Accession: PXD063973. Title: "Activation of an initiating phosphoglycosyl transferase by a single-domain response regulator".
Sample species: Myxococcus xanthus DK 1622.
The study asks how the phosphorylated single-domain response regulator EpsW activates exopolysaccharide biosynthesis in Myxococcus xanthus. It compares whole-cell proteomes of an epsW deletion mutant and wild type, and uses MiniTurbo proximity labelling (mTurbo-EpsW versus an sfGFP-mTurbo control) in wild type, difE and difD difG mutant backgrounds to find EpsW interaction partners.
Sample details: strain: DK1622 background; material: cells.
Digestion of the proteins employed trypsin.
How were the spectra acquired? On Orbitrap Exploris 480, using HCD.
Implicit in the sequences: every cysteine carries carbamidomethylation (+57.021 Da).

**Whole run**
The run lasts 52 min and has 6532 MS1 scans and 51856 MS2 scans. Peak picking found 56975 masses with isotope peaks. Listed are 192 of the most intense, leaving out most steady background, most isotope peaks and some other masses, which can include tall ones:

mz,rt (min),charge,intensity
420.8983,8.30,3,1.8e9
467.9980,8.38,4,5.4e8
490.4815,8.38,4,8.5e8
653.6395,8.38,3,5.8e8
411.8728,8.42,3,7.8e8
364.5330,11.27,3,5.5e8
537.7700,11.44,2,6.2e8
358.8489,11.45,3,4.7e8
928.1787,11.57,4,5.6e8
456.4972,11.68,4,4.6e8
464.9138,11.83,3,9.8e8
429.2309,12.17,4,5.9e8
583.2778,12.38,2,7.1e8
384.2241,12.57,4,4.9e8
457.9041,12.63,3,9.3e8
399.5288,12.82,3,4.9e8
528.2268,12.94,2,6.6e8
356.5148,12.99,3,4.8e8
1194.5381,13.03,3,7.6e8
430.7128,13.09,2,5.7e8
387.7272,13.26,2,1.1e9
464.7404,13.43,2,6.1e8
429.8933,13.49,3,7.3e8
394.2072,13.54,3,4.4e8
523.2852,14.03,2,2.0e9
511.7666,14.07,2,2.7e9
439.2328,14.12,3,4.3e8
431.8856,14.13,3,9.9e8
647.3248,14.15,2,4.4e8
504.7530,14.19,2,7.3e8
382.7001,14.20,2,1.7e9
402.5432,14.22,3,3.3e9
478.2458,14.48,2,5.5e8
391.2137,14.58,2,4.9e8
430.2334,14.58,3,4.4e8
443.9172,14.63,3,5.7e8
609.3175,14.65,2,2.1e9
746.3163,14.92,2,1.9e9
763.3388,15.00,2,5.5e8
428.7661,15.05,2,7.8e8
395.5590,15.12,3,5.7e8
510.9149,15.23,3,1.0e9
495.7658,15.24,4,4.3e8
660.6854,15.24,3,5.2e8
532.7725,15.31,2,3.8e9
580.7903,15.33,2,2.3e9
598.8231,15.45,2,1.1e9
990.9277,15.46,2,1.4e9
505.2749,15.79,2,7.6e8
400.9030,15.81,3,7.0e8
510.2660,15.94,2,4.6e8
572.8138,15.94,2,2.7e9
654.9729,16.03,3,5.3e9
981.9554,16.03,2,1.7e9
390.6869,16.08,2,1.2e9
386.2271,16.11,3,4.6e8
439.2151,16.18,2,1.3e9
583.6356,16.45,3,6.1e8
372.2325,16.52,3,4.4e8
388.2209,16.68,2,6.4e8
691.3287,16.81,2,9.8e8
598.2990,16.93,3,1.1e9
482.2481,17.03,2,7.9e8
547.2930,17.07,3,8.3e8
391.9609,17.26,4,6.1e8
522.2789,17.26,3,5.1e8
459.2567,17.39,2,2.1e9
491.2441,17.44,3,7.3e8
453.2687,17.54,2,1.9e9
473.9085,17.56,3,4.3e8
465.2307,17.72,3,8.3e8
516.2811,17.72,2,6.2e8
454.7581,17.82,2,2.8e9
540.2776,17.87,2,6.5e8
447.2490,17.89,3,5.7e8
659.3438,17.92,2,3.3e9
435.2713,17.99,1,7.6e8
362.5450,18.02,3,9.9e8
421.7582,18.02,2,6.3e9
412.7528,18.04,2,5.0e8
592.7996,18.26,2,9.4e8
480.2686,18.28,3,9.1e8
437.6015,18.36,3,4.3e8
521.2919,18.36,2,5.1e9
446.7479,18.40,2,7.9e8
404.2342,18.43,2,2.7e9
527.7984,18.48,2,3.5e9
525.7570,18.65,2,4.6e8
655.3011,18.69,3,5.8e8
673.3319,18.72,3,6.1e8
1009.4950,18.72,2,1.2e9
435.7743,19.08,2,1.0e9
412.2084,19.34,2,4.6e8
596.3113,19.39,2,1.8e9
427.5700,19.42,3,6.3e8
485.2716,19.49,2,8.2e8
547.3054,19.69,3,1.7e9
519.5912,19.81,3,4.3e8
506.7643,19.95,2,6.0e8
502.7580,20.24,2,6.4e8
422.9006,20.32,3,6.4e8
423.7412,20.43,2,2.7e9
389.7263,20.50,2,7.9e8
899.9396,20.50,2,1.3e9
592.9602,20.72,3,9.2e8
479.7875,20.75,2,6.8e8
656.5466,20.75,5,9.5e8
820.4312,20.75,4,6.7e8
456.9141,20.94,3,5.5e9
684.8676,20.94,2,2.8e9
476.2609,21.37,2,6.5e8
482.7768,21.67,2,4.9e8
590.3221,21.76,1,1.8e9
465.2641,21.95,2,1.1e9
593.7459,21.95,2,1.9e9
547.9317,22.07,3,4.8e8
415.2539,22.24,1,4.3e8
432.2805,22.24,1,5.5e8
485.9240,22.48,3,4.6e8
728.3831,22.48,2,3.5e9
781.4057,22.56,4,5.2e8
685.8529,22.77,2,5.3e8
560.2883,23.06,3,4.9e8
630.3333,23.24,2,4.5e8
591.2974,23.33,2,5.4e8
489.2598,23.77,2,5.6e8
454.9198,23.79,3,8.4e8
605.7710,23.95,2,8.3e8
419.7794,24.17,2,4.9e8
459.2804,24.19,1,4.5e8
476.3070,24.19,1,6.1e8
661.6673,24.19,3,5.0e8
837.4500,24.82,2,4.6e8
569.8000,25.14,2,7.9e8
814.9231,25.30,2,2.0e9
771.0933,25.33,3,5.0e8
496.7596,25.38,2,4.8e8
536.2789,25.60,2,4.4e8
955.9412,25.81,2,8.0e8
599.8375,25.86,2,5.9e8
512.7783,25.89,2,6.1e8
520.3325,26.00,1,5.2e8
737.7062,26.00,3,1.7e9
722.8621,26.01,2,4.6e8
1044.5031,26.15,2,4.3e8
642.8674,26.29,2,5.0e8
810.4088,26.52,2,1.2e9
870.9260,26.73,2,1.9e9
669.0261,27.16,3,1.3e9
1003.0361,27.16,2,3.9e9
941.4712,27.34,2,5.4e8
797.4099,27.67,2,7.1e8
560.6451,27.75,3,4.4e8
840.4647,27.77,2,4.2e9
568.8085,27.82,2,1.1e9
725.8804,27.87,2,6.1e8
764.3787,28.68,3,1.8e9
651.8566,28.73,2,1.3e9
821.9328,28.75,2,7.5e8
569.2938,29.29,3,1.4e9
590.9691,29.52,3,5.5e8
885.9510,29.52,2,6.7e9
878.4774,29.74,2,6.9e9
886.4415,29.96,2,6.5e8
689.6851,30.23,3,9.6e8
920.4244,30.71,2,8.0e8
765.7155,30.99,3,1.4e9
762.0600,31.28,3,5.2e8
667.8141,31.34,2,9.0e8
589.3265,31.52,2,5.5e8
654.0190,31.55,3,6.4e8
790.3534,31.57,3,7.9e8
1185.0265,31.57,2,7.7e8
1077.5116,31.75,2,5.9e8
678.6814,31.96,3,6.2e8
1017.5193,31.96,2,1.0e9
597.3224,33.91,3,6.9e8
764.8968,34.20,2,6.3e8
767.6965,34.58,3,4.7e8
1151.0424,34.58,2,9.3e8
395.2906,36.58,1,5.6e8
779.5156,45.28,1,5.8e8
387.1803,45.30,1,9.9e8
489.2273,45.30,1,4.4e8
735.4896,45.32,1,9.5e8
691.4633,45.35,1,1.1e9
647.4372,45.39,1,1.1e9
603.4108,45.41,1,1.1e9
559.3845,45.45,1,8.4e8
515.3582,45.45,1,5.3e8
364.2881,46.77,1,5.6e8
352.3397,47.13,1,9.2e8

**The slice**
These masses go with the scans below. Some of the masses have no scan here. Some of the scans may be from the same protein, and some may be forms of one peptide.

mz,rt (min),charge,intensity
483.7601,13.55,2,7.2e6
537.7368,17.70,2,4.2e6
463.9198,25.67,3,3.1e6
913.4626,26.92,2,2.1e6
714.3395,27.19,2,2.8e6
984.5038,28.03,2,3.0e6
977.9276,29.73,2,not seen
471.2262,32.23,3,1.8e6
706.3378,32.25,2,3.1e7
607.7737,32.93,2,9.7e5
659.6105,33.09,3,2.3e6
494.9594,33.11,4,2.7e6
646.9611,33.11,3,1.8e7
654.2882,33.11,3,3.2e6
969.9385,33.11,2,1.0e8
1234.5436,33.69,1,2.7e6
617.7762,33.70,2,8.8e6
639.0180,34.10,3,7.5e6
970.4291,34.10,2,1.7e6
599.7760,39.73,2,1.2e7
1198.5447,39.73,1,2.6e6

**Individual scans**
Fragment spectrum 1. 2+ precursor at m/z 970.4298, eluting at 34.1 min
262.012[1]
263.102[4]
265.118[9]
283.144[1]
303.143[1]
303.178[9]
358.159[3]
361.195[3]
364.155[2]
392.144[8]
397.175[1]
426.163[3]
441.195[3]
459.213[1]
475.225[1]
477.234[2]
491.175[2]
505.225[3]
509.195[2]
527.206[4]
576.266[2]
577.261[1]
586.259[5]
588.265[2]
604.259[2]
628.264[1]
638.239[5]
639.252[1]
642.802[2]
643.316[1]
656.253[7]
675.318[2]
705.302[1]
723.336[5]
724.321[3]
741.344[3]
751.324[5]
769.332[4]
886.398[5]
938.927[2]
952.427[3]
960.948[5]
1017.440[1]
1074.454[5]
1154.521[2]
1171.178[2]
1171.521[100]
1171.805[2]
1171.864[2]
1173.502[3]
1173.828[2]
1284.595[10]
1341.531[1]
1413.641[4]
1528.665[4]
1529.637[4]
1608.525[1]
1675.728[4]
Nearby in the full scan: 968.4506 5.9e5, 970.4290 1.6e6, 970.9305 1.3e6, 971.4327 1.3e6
Candidate peptides:
1. TYFN[Deamidated]ELPGMYFTGDGAR, 99%
Interpreted peaks: y(3) (303.178), y(5) (475.225), y(6) (576.266), y(7) (723.336), y(8) (886.398), y(9) (1017.440), y(10) (1074.454), y(11) (1171.521), y(11)^2 (586.259), y(12) (1284.595), y(12)^2 (642.802), y(13) (1413.641), y(14) (1528.665), y(15) (1675.728), b(2) (265.118), b(4) (527.206), b(5) (656.253), b(6) (769.332), y(11)-H2O^2 (577.261), b(4)-H2O (509.195), b(5)-H2O (638.239), b(6)-H2O (751.324), a(6) (741.344), internal-FN[Deamidated] (263.102), internal-N[Deamidated]EL (358.159), internal-FN[Deamidated]E (392.144), internal-YFN[Deamidated] (426.163), internal-FN[Deamidated]EL (505.225)

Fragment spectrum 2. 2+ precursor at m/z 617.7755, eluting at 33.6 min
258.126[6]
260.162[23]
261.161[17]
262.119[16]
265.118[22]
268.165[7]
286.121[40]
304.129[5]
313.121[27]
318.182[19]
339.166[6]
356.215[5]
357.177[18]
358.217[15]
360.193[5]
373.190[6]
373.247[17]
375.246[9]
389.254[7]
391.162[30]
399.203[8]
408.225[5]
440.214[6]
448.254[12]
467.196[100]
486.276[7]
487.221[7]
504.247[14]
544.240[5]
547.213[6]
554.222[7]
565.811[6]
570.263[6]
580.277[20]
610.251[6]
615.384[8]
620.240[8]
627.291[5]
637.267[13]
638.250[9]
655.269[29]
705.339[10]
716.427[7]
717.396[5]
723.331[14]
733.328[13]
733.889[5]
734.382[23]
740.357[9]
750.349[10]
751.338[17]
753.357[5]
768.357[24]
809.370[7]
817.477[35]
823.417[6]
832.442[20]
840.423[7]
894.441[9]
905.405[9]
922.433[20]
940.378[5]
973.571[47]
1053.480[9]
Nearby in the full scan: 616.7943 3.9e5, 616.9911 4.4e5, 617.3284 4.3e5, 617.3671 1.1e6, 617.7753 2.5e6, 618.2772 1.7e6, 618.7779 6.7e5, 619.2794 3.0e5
Candidate peptides:
1. TYFNELPGMY, 99%
Interpreted peaks: y(2) (313.121), y(4) (467.196), y(5) (580.277), b(2) (265.118), b(5) (655.269), b(6) (768.357), b(8) (922.433), b(9) (1053.480), b(5)-H2O (637.267), b(5)-NH3 (638.250), b(6)-H2O (750.349), b(6)-NH3 (751.338), b(8)-NH3 (905.405), a(6) (740.357), a(8) (894.441), internal-LPG (268.165), internal-PGM (286.121), internal-NEL-H2O (339.166), internal-NEL (357.177), internal-FNE (391.162), internal-LPGM (399.203), internal-FNEL (504.247), internal-YFNE (554.222)

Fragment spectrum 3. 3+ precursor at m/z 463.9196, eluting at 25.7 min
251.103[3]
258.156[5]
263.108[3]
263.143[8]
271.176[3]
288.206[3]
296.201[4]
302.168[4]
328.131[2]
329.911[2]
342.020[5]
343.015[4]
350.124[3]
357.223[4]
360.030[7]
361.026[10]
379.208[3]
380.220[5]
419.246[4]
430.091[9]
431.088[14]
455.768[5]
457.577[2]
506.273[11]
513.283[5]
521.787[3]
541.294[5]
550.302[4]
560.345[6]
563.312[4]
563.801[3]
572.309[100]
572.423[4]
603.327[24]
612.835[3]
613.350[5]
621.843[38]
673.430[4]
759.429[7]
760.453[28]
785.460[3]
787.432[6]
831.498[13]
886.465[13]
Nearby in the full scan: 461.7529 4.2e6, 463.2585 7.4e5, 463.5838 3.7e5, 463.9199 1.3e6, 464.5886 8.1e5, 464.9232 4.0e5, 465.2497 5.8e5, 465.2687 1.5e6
Candidate peptides:
1. FVTRPWPSMLR, 99%
Interpreted peaks: y(2) (288.206), y(3) (419.246), y(4) (506.273), y(5) (603.327), y(5)^2 (302.168), y(7) (886.465), y(8)^2 (521.787), y(9)^2 (572.309), y(10)^2 (621.843), b(6) (787.432), y(2)-NH3 (271.176), y(9)-H2O^2 (563.312), y(9)-NH3^2 (563.801), y(10)-H2O^2 (612.835), a(6) (759.429), internal-TR (258.156), internal-VTR (357.223)

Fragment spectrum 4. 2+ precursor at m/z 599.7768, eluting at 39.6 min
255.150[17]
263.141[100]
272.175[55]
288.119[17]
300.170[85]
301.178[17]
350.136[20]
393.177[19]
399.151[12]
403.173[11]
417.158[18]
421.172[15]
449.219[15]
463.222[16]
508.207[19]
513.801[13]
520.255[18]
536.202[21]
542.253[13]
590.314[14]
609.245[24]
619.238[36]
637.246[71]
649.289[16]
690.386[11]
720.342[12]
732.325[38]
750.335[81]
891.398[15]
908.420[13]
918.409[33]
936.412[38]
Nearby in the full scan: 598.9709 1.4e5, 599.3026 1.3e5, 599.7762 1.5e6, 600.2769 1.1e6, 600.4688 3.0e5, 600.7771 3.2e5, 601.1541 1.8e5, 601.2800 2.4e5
Candidate peptides:
1. TDAEGYIWLM, 99%
Interpreted peaks: y(2) (263.141), y(3) (449.219), b(3) (288.119), b(4) (417.158), b(6) (637.246), b(7) (750.335), b(8) (936.412), b(4)-H2O (399.151), b(6)-H2O (619.238), b(7)-H2O (732.325), b(8)-H2O (918.409), a(8) (908.420), internal-IW-CO (272.175), internal-IW (300.170), internal-EGY (350.136), internal-AEGY (421.172), internal-EGYI (463.222), internal-GYIW (520.255)

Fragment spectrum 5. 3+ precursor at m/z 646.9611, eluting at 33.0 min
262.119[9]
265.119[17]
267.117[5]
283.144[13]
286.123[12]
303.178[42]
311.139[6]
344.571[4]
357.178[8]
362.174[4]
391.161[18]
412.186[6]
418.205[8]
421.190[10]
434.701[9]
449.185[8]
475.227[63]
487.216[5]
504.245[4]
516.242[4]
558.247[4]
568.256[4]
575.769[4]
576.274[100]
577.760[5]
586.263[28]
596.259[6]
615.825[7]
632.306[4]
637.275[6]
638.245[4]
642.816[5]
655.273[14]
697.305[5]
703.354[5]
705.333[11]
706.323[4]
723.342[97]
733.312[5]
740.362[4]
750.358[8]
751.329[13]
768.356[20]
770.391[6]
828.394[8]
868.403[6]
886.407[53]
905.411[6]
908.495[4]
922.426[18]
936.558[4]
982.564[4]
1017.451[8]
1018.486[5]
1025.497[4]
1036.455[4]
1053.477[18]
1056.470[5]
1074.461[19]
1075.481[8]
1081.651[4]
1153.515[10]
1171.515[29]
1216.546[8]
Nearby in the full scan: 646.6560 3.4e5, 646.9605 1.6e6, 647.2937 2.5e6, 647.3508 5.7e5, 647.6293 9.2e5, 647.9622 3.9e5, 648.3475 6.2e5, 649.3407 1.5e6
Relative to scan 1, the neutral mass is about 0.98 Da lighter. Recurring here: that scan's y(6), y(7), y(8), y(9), y(10), y(11), y(11)^2 and y(12)^2. Moved by the same mass: that scan's b(5) to 655.273, b(6) to 768.356.
Candidate peptides:
1. TYFNELPGMYFTGDGAR, 99%
Interpreted peaks: y(3) (303.178), y(4) (418.205), y(5) (475.227), y(6) (576.274), y(7) (723.342), y(7)^2 (362.174), y(8) (886.407), y(9) (1017.451), y(10) (1074.461), y(11) (1171.515), y(11)^2 (586.263), y(12)^2 (642.816), b(2) (265.119), b(3) (412.186), b(5) (655.273), b(6) (768.356), b(8) (922.426), b(9) (1053.477), b(10) (1216.546), y(7)-H2O (705.333), y(7)-NH3 (706.323), y(8)-H2O (868.403), y(8)-H2O^2 (434.701), y(10)-H2O (1056.470), y(11)-H2O (1153.515), b(5)-NH3 (638.245), b(6)-H2O (750.358), b(6)-NH3 (751.329), b(8)-NH3 (905.411), b(9)-NH3 (1036.455), a(6) (740.362), internal-FN (262.119), internal-YF-CO (283.144), internal-PGM (286.123), internal-YF (311.139), internal-NEL (357.178), internal-FNE (391.161), internal-PGMY (449.185), internal-FNEL (504.245), internal-PGMYFT (697.305)

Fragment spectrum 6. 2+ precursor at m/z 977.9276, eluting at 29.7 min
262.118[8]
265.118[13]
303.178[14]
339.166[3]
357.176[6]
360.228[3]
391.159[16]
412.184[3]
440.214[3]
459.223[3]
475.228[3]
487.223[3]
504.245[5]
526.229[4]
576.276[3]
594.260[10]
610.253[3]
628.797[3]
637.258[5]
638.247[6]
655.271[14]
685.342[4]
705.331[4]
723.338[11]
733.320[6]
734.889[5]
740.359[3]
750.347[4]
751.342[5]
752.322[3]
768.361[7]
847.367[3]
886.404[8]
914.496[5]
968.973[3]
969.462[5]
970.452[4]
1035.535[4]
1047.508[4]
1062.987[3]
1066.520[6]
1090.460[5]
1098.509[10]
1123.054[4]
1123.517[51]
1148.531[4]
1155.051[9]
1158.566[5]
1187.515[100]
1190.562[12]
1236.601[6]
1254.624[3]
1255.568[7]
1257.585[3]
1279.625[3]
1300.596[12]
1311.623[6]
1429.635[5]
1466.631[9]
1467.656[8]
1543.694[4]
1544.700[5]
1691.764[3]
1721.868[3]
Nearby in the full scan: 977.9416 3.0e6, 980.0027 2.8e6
Relative to scan 5, this peptide measures about 15.98 Da heavier. Recurring here: scan 5's b(3), b(5), b(6), y(3), y(5), y(6), y(7) and y(8). Shifted by that mass, divided by the ion's charge: scan 5's y(10) to 1090.460, y(11) to 1187.515, y(11)^2 to 594.260.
Candidate peptides:
1. TYFNELPGM[Oxidation]YFTGDGAR, 90%
Interpreted peaks: y(3) (303.178), y(5) (475.228), y(6) (576.276), y(7) (723.338), y(8) (886.404), y(10) (1090.460), y(11) (1187.515), y(11)^2 (594.260), y(12) (1300.596), y(13) (1429.635), y(14) (1543.694), b(2) (265.118), b(3) (412.184), b(4) (526.229), b(5) (655.271), b(6) (768.361), y(7)-H2O (705.331), y(11)-CH4SO (1123.517), y(12)-CH4SO (1236.601), b(5)-H2O (637.258), b(5)-NH3 (638.247), b(6)-H2O (750.347), a(6) (740.359), internal-FN (262.118), internal-NEL-H2O (339.166), internal-NEL (357.176), internal-FNE (391.159), internal-FNEL (504.245), y(14) M+1 (1544.700)

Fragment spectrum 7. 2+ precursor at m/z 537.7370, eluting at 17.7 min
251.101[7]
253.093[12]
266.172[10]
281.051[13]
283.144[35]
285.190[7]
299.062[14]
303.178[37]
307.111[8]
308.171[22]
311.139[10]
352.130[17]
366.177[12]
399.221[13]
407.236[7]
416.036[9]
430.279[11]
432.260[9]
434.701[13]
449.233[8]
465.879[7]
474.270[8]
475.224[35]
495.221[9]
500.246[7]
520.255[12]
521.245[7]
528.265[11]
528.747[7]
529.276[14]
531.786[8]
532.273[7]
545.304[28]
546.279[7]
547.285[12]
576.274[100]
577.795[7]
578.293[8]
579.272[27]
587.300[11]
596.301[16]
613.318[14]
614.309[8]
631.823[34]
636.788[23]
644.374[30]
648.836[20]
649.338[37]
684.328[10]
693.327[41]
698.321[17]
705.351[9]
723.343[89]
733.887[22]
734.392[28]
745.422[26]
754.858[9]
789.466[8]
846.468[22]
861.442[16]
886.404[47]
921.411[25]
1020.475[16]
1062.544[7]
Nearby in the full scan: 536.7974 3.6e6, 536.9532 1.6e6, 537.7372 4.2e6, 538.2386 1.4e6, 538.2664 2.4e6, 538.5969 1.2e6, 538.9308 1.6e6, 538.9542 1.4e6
Compared with scan 5, the neutral mass is about 864.40 Da lighter. The peaks in common include scan 5's y(3), y(5), y(6), y(7) and y(8).
Candidate peptides:
1. GMYFTGDGAR, 99%
Interpreted peaks: y(3) (303.178), y(5) (475.224), y(6) (576.274), y(7) (723.343), y(8) (886.404), b(3) (352.130), y(8)-H2O^2 (434.701)

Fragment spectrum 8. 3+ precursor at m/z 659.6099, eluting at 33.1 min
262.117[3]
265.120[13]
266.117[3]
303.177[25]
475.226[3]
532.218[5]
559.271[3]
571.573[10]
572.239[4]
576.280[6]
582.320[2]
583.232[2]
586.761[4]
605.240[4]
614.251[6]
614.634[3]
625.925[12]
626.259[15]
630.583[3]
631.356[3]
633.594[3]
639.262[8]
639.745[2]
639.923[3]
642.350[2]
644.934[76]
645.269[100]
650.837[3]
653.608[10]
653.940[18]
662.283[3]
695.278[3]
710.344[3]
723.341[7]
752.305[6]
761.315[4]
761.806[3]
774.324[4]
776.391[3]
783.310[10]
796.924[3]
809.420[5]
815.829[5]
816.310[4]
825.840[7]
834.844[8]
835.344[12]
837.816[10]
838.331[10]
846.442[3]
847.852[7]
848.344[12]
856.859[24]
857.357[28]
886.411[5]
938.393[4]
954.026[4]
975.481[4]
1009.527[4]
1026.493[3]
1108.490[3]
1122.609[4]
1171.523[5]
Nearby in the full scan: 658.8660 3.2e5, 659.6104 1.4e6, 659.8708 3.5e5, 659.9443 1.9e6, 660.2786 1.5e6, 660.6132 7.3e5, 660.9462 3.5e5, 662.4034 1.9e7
Compared with scan 5, the neutral mass is about 37.95 Da heavier. Shared peaks include that scan's b(2), y(3), y(5), y(6), y(7), y(8) and y(11).
Candidate peptides:
1. TYFNELPGMYFTGDGAR, carrying a calcium ion in place of two protons (+37.947 Da) at an undetermined site, 90%
Interpreted peaks: y(3) (303.177), y(5) (475.226), y(6) (576.280), y(7) (723.341), y(8) (886.411), y(11) (1171.523), y(14)^2 (783.310), y(15)^2 (856.859), y(15)^3 (571.573), y(16)^2 (938.393), y(16)^3 (625.925), b(2) (265.120), y(14)-H2O^2 (774.324), y(15)-H2O^2 (847.852), y(15)-NH3^2 (848.344), prec-H2O^3 (653.608), prec-NH3^3 (653.940), y(16)^3 M+1 (626.259), y(15)^2 M+1 (857.357)

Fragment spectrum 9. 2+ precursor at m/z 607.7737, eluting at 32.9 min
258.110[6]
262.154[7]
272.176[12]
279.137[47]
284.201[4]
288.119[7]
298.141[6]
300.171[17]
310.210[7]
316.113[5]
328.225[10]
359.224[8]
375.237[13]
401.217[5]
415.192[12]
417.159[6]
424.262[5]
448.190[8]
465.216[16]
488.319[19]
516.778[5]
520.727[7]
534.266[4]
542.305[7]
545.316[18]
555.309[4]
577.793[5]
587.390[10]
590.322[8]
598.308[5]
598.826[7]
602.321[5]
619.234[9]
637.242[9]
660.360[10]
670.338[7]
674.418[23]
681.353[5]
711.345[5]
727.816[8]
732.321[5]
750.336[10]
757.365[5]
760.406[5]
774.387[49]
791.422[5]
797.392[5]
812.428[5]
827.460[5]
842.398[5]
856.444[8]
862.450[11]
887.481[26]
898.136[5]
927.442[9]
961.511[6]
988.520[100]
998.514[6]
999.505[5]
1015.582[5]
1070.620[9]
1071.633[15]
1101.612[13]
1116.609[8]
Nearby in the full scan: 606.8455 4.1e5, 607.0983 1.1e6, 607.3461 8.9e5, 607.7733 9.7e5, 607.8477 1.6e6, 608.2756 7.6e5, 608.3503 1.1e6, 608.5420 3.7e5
Against scan 4, this peptide measures about 15.99 Da heavier. Recurring here: that scan's b(3), b(4), b(6) and b(7). Moved by the same mass: scan 4's y(2) to 279.137, y(3) to 465.216.
Candidate peptides:
1. TDAEGYIWLM[Oxidation], 98%
Interpreted peaks: y(2) (279.137), y(3) (465.216), y(7) (927.442), b(3) (288.119), b(4) (417.159), b(6) (637.242), b(7) (750.336), y(3)-CH4SO (401.217), b(6)-H2O (619.234), b(7)-H2O (732.321)

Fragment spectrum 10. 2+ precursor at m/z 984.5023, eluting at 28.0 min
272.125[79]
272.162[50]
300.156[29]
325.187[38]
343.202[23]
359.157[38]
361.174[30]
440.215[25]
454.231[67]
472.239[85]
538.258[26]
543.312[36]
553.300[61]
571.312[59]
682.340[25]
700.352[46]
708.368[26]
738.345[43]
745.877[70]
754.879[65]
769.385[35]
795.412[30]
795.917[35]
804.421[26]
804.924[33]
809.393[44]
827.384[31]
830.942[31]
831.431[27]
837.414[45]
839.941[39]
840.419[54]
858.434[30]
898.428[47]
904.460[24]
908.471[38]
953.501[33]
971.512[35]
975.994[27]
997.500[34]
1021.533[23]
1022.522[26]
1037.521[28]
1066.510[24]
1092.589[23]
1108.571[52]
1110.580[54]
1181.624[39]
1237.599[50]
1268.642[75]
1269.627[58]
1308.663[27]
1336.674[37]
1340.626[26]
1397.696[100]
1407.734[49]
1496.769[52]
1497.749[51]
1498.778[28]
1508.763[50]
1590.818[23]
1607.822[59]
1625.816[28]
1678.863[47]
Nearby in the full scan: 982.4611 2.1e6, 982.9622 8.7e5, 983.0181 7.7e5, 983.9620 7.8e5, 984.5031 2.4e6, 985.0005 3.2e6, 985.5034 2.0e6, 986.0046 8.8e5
Candidate peptides:
1. LGTAEVESALVAHETVAEAA, 99%
Interpreted peaks: y(4) (361.174), y(8) (827.384), y(9) (898.428), y(10) (997.500), y(11) (1110.580), y(12) (1181.624), y(13) (1268.642), y(14) (1397.696), y(15) (1496.769), y(16) (1625.816), b(3) (272.162), b(4) (343.202), b(5) (472.239), b(6) (571.312), b(7) (700.352), b(9) (858.434), b(10) (971.512), b(14) (1407.734), b(15) (1508.763), b(15)^2 (754.879), b(16) (1607.822), b(16)^2 (804.421), b(17) (1678.863), b(17)^2 (839.941), b(18)^2 (904.460), y(3)-H2O (272.125), y(8)-H2O (809.393), y(11)-H2O (1092.589), b(4)-H2O (325.187), b(5)-H2O (454.231), b(6)-H2O (553.300), b(7)-H2O (682.340), b(8)-H2O (769.385), b(9)-H2O (840.419), b(10)-H2O (953.501), b(15)-H2O^2 (745.877), b(16)-H2O^2 (795.412), b(17)-H2O^2 (830.942), a(6) (543.312), prec-NH3^2 (975.994), internal-AEV (300.156), internal-GTAE (359.157), b(16)-H2O^2 M+1 (795.917), b(16)^2 M+1 (804.924)

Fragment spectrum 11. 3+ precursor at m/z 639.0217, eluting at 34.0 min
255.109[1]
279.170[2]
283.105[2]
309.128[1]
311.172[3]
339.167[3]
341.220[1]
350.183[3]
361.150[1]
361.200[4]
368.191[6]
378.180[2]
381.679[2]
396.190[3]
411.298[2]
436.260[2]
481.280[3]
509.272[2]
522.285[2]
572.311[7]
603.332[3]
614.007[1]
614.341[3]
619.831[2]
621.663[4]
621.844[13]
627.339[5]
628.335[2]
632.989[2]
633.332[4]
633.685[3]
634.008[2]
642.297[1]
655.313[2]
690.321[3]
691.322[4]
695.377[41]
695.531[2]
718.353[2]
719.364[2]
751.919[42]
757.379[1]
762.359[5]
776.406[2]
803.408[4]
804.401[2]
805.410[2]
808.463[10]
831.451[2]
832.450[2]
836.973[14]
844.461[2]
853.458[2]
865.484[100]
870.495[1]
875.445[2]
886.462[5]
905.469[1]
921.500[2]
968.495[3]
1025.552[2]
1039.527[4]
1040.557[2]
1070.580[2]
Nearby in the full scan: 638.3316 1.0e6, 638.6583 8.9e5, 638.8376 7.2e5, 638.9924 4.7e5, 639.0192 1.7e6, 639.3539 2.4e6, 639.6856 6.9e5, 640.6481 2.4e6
Against scan 3, the neutral mass is about 525.31 Da heavier. Recurring here: that scan's y(5), y(7), y(9)^2 and y(10)^2.
Candidate peptides:
1. GQGGLLFVTRPWPSMLR, 90%
Interpreted peaks: y(5) (603.332), y(7) (886.462), y(9)^2 (572.311), y(10)^2 (621.844), y(11)^2 (695.377), y(12)^2 (751.919), y(13)^2 (808.463), y(14)^2 (836.973), y(15)^2 (865.484), b(4)-NH3 (283.105), b(5)-NH3 (396.190), b(6)-NH3 (509.272), internal-GGLL (341.220)

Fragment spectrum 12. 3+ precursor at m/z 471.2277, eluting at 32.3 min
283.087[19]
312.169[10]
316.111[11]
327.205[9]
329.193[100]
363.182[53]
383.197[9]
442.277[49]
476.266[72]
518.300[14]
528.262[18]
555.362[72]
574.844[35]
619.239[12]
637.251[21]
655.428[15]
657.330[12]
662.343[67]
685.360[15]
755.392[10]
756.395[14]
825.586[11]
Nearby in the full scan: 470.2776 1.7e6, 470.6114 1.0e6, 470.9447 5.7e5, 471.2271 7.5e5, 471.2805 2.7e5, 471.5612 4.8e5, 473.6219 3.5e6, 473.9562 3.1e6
Compared with scan 4, this peptide measures about 213.12 Da heavier. Recurring here: scan 4's b(6). Moved by the same mass: scan 4's y(2) to 476.266 (y(4) here), y(3) to 662.343 (y(5) here).
Candidate peptides:
1. TDAEGYIWLMGR, 90%
Interpreted peaks: y(3) (363.182), y(4) (476.266), y(5) (662.343), b(6) (637.251), b(6)-H2O (619.239)
Probably co-isolated: EADLVVGAVLIPGR, 3+, precursor 470.28. Ions: b(3) (316.111), y(3) (329.193), y(4) (442.277), b(5) (528.262), y(5) (555.362), b(8) (755.392)

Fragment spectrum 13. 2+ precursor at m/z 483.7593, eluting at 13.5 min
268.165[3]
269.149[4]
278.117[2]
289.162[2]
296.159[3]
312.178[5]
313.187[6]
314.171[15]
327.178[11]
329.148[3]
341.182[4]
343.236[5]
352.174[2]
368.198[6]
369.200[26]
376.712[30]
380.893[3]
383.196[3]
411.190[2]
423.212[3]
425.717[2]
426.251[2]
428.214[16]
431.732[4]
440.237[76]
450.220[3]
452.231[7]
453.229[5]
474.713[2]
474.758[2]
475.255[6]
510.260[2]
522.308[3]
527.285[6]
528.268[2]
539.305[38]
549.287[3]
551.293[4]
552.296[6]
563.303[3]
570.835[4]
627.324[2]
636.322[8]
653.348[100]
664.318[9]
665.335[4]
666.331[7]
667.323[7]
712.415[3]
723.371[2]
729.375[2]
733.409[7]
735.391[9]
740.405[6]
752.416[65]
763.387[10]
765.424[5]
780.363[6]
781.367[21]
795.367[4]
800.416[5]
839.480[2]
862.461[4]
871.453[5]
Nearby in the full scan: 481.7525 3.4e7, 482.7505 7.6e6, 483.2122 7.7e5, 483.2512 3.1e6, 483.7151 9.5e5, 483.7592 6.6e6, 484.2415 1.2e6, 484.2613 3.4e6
Candidate peptides:
1. DVVNVAGHR, 99%
Interpreted peaks: y(2) (312.178), y(3) (369.200), y(4) (440.237), y(5) (539.305), y(6) (653.348), y(6)^2 (327.178), y(7) (752.416), y(7)^2 (376.712), y(8)^2 (426.251), b(3) (314.171), b(4) (428.214), b(5) (527.285), y(3)-NH3 (352.174), y(4)-NH3 (423.212), y(6)-NH3 (636.322), y(7)-NH3 (735.391), y(7)-NH3^2 (368.198), b(3)-H2O (296.159), b(4)-NH3 (411.190), b(5)-NH3 (510.260), prec-H2O^2 (474.758), internal-VVN (313.187)

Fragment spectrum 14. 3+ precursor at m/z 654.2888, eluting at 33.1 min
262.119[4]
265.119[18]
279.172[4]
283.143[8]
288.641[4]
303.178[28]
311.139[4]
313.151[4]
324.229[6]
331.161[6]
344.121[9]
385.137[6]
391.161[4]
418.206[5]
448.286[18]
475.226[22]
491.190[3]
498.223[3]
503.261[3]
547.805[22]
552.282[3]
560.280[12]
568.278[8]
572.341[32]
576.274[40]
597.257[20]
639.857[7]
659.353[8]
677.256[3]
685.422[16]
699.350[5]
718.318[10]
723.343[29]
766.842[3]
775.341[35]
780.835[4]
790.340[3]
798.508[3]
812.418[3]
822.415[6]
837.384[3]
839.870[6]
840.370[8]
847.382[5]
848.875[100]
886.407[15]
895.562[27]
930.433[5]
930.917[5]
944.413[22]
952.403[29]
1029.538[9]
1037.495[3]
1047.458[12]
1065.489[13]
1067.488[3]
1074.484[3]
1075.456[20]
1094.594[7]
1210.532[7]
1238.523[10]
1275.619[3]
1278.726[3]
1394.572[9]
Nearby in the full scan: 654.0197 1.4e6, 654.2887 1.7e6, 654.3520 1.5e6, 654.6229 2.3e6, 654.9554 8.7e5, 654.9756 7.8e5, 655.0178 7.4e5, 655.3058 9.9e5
Compared with scan 5, the neutral mass is about 21.98 Da heavier. Recurring here: scan 5's b(2), y(3), y(4), y(5), y(6), y(7) and y(8). Moved by the same mass: that scan's b(5) to 677.256, b(6) to 790.340, b(8) to 944.413, b(9) to 1075.456, b(10) to 1238.523.
Candidate peptides:
1. TYFNELPGMYFTGDGAR, carrying a sodium ion in place of a proton (+21.982 Da) at an undetermined site, 90%
Interpreted peaks: y(3) (303.178), y(4) (418.206), y(5) (475.226), y(6) (576.274), y(6)^2 (288.641), y(7) (723.343), y(8) (886.407), y(13)^2 (718.318), y(14)^2 (775.341), y(15)^2 (848.875), b(2) (265.119), b(5) (677.256), b(6) (790.340), b(8) (944.413), b(9) (1075.456), b(10) (1238.523), y(15)-H2O^2 (839.870), y(15)-NH3^2 (840.370), a(9) (1047.458), internal-FN (262.119), internal-YF-CO (283.143), internal-YF (311.139)

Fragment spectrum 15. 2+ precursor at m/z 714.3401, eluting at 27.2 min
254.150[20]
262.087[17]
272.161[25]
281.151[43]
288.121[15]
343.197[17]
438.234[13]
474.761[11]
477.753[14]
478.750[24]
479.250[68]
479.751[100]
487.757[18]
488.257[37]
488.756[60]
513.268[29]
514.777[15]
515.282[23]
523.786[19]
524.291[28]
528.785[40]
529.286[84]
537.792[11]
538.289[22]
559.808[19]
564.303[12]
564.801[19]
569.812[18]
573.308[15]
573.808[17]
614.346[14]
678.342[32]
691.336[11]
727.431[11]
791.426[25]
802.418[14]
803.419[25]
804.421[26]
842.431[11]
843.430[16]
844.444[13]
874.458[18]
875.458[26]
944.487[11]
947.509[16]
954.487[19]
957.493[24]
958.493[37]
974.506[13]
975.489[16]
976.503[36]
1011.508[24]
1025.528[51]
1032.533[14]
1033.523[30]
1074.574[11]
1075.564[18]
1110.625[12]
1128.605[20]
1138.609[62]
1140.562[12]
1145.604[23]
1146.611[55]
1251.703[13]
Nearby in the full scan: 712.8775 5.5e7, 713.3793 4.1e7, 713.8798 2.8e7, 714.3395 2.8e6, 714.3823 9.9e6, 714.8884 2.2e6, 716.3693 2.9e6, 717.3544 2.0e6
Compared with scan 9, the neutral mass is about 213.13 Da heavier. Recurring here: scan 9's b(3). Shifted by that mass: that scan's y(3) to 678.342 (y(5) here), y(7) to 1140.562 (y(9) here).
Candidate peptides:
1. TDAEGYIWLM[Oxidation]GR, 90%
Interpreted peaks: y(5) (678.342), y(6) (791.426), y(7) (954.487), y(7)^2 (477.753), y(8) (1011.508), y(9) (1140.562), b(3) (288.121), y(5)-CH4SO (614.346), y(6)-CH4SO (727.431), y(8)-CH4SO (947.509)

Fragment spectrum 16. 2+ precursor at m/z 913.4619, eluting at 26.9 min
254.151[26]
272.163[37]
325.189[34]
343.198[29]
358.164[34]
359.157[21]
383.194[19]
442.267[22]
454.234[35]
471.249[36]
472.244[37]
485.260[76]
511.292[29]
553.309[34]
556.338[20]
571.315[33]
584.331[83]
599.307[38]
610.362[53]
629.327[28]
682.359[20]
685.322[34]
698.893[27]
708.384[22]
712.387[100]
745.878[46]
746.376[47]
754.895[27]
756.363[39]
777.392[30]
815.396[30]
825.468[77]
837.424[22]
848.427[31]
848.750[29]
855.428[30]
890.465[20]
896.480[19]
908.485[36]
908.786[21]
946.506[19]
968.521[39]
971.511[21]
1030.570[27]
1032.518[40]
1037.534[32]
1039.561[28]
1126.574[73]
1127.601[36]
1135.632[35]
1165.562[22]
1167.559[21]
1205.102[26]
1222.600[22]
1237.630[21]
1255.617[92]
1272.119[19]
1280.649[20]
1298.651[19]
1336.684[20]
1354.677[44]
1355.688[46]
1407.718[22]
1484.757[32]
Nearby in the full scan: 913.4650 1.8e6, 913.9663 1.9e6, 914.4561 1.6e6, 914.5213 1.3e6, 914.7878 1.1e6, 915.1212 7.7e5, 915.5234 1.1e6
Compared with scan 10, this peptide measures about 142.08 Da lighter. Shared peaks include that scan's b(3), b(4), b(5), b(6), b(10), b(14) and b(15)^2. Shifted by that mass: scan 10's y(9) to 756.363 (y(7) here), y(10) to 855.428 (y(8) here), y(11) to 968.521 (y(9) here), y(12) to 1039.561 (y(10) here), y(13) to 1126.574 (y(11) here).
Candidate peptides:
1. LGTAEVESALVAHETVAE, 99%
Interpreted peaks: y(6) (685.322), y(7) (756.363), y(8) (855.428), y(9) (968.521), y(10) (1039.561), y(11) (1126.574), y(12) (1255.617), y(13) (1354.677), b(3) (272.163), b(4) (343.198), b(5) (472.244), b(6) (571.315), b(10) (971.511), b(14) (1407.718), b(15)^2 (754.895), y(8)-H2O (837.424), y(12)-H2O (1237.630), y(13)-H2O (1336.684), b(3)-H2O (254.151), b(4)-H2O (325.189), b(5)-H2O (454.234), b(6)-H2O (553.309), b(7)-H2O (682.359), b(15)-H2O^2 (745.878), internal-EVE (358.164), internal-GTAE (359.157), b(15)-H2O^2 M+1 (746.376), y(13) M+1 (1355.688)

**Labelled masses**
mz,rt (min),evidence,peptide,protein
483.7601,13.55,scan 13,DVVNVAGHR,acsA
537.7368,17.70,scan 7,GMYFTGDGAR,acsA
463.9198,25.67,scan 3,FVTRPWPSMLR,acsA
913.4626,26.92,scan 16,LGTAEVESALVAHETVAE,acsA
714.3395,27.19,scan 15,TDAEGYIWLM[Oxidation]GR,acsA
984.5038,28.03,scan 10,LGTAEVESALVAHETVAEAA,acsA
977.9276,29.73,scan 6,TYFNELPGM[Oxidation]YFTGDGAR,acsA
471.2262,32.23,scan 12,TDAEGYIWLMGR,acsA
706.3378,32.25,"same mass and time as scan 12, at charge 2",TDAEGYIWLMGR,acsA
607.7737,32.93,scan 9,TDAEGYIWLM[Oxidation],acsA
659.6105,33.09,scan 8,TYFNELPGMYFTGDGAR with a calcium ion in place of two protons (+37.947 Da); the site is not settled,acsA
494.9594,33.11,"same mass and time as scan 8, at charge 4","TYFNELPGMYFTGDGAR and a calcium ion in place of two protons (+37.947 Da), position not fixed by the fragments",acsA
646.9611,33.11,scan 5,TYFNELPGMYFTGDGAR,acsA
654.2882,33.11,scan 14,"TYFNELPGMYFTGDGAR, carrying a sodium ion in place of a proton (+21.982 Da) at an undetermined site",acsA
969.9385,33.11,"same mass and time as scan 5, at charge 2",TYFNELPGMYFTGDGAR,acsA
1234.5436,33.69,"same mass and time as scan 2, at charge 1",TYFNELPGMY,acsA
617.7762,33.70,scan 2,TYFNELPGMY,acsA
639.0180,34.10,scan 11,GQGGLLFVTRPWPSMLR,acsA
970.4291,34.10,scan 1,TYFN[Deamidated]ELPGMYFTGDGAR,acsA
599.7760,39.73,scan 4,TDAEGYIWLM,acsA
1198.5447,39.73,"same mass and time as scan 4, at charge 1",TDAEGYIWLM,acsA

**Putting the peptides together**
- Scans 1, 2, 3, 4, 5, 6, 7, 8, 9, 10, 11, 12, 13, 14, 15 and 16: 10 peptides of Acetyl-coenzyme A synthetase (acsA, Q1D984). These scans cover residues 472-488, 500-528 and 531-559 of its 658 residues.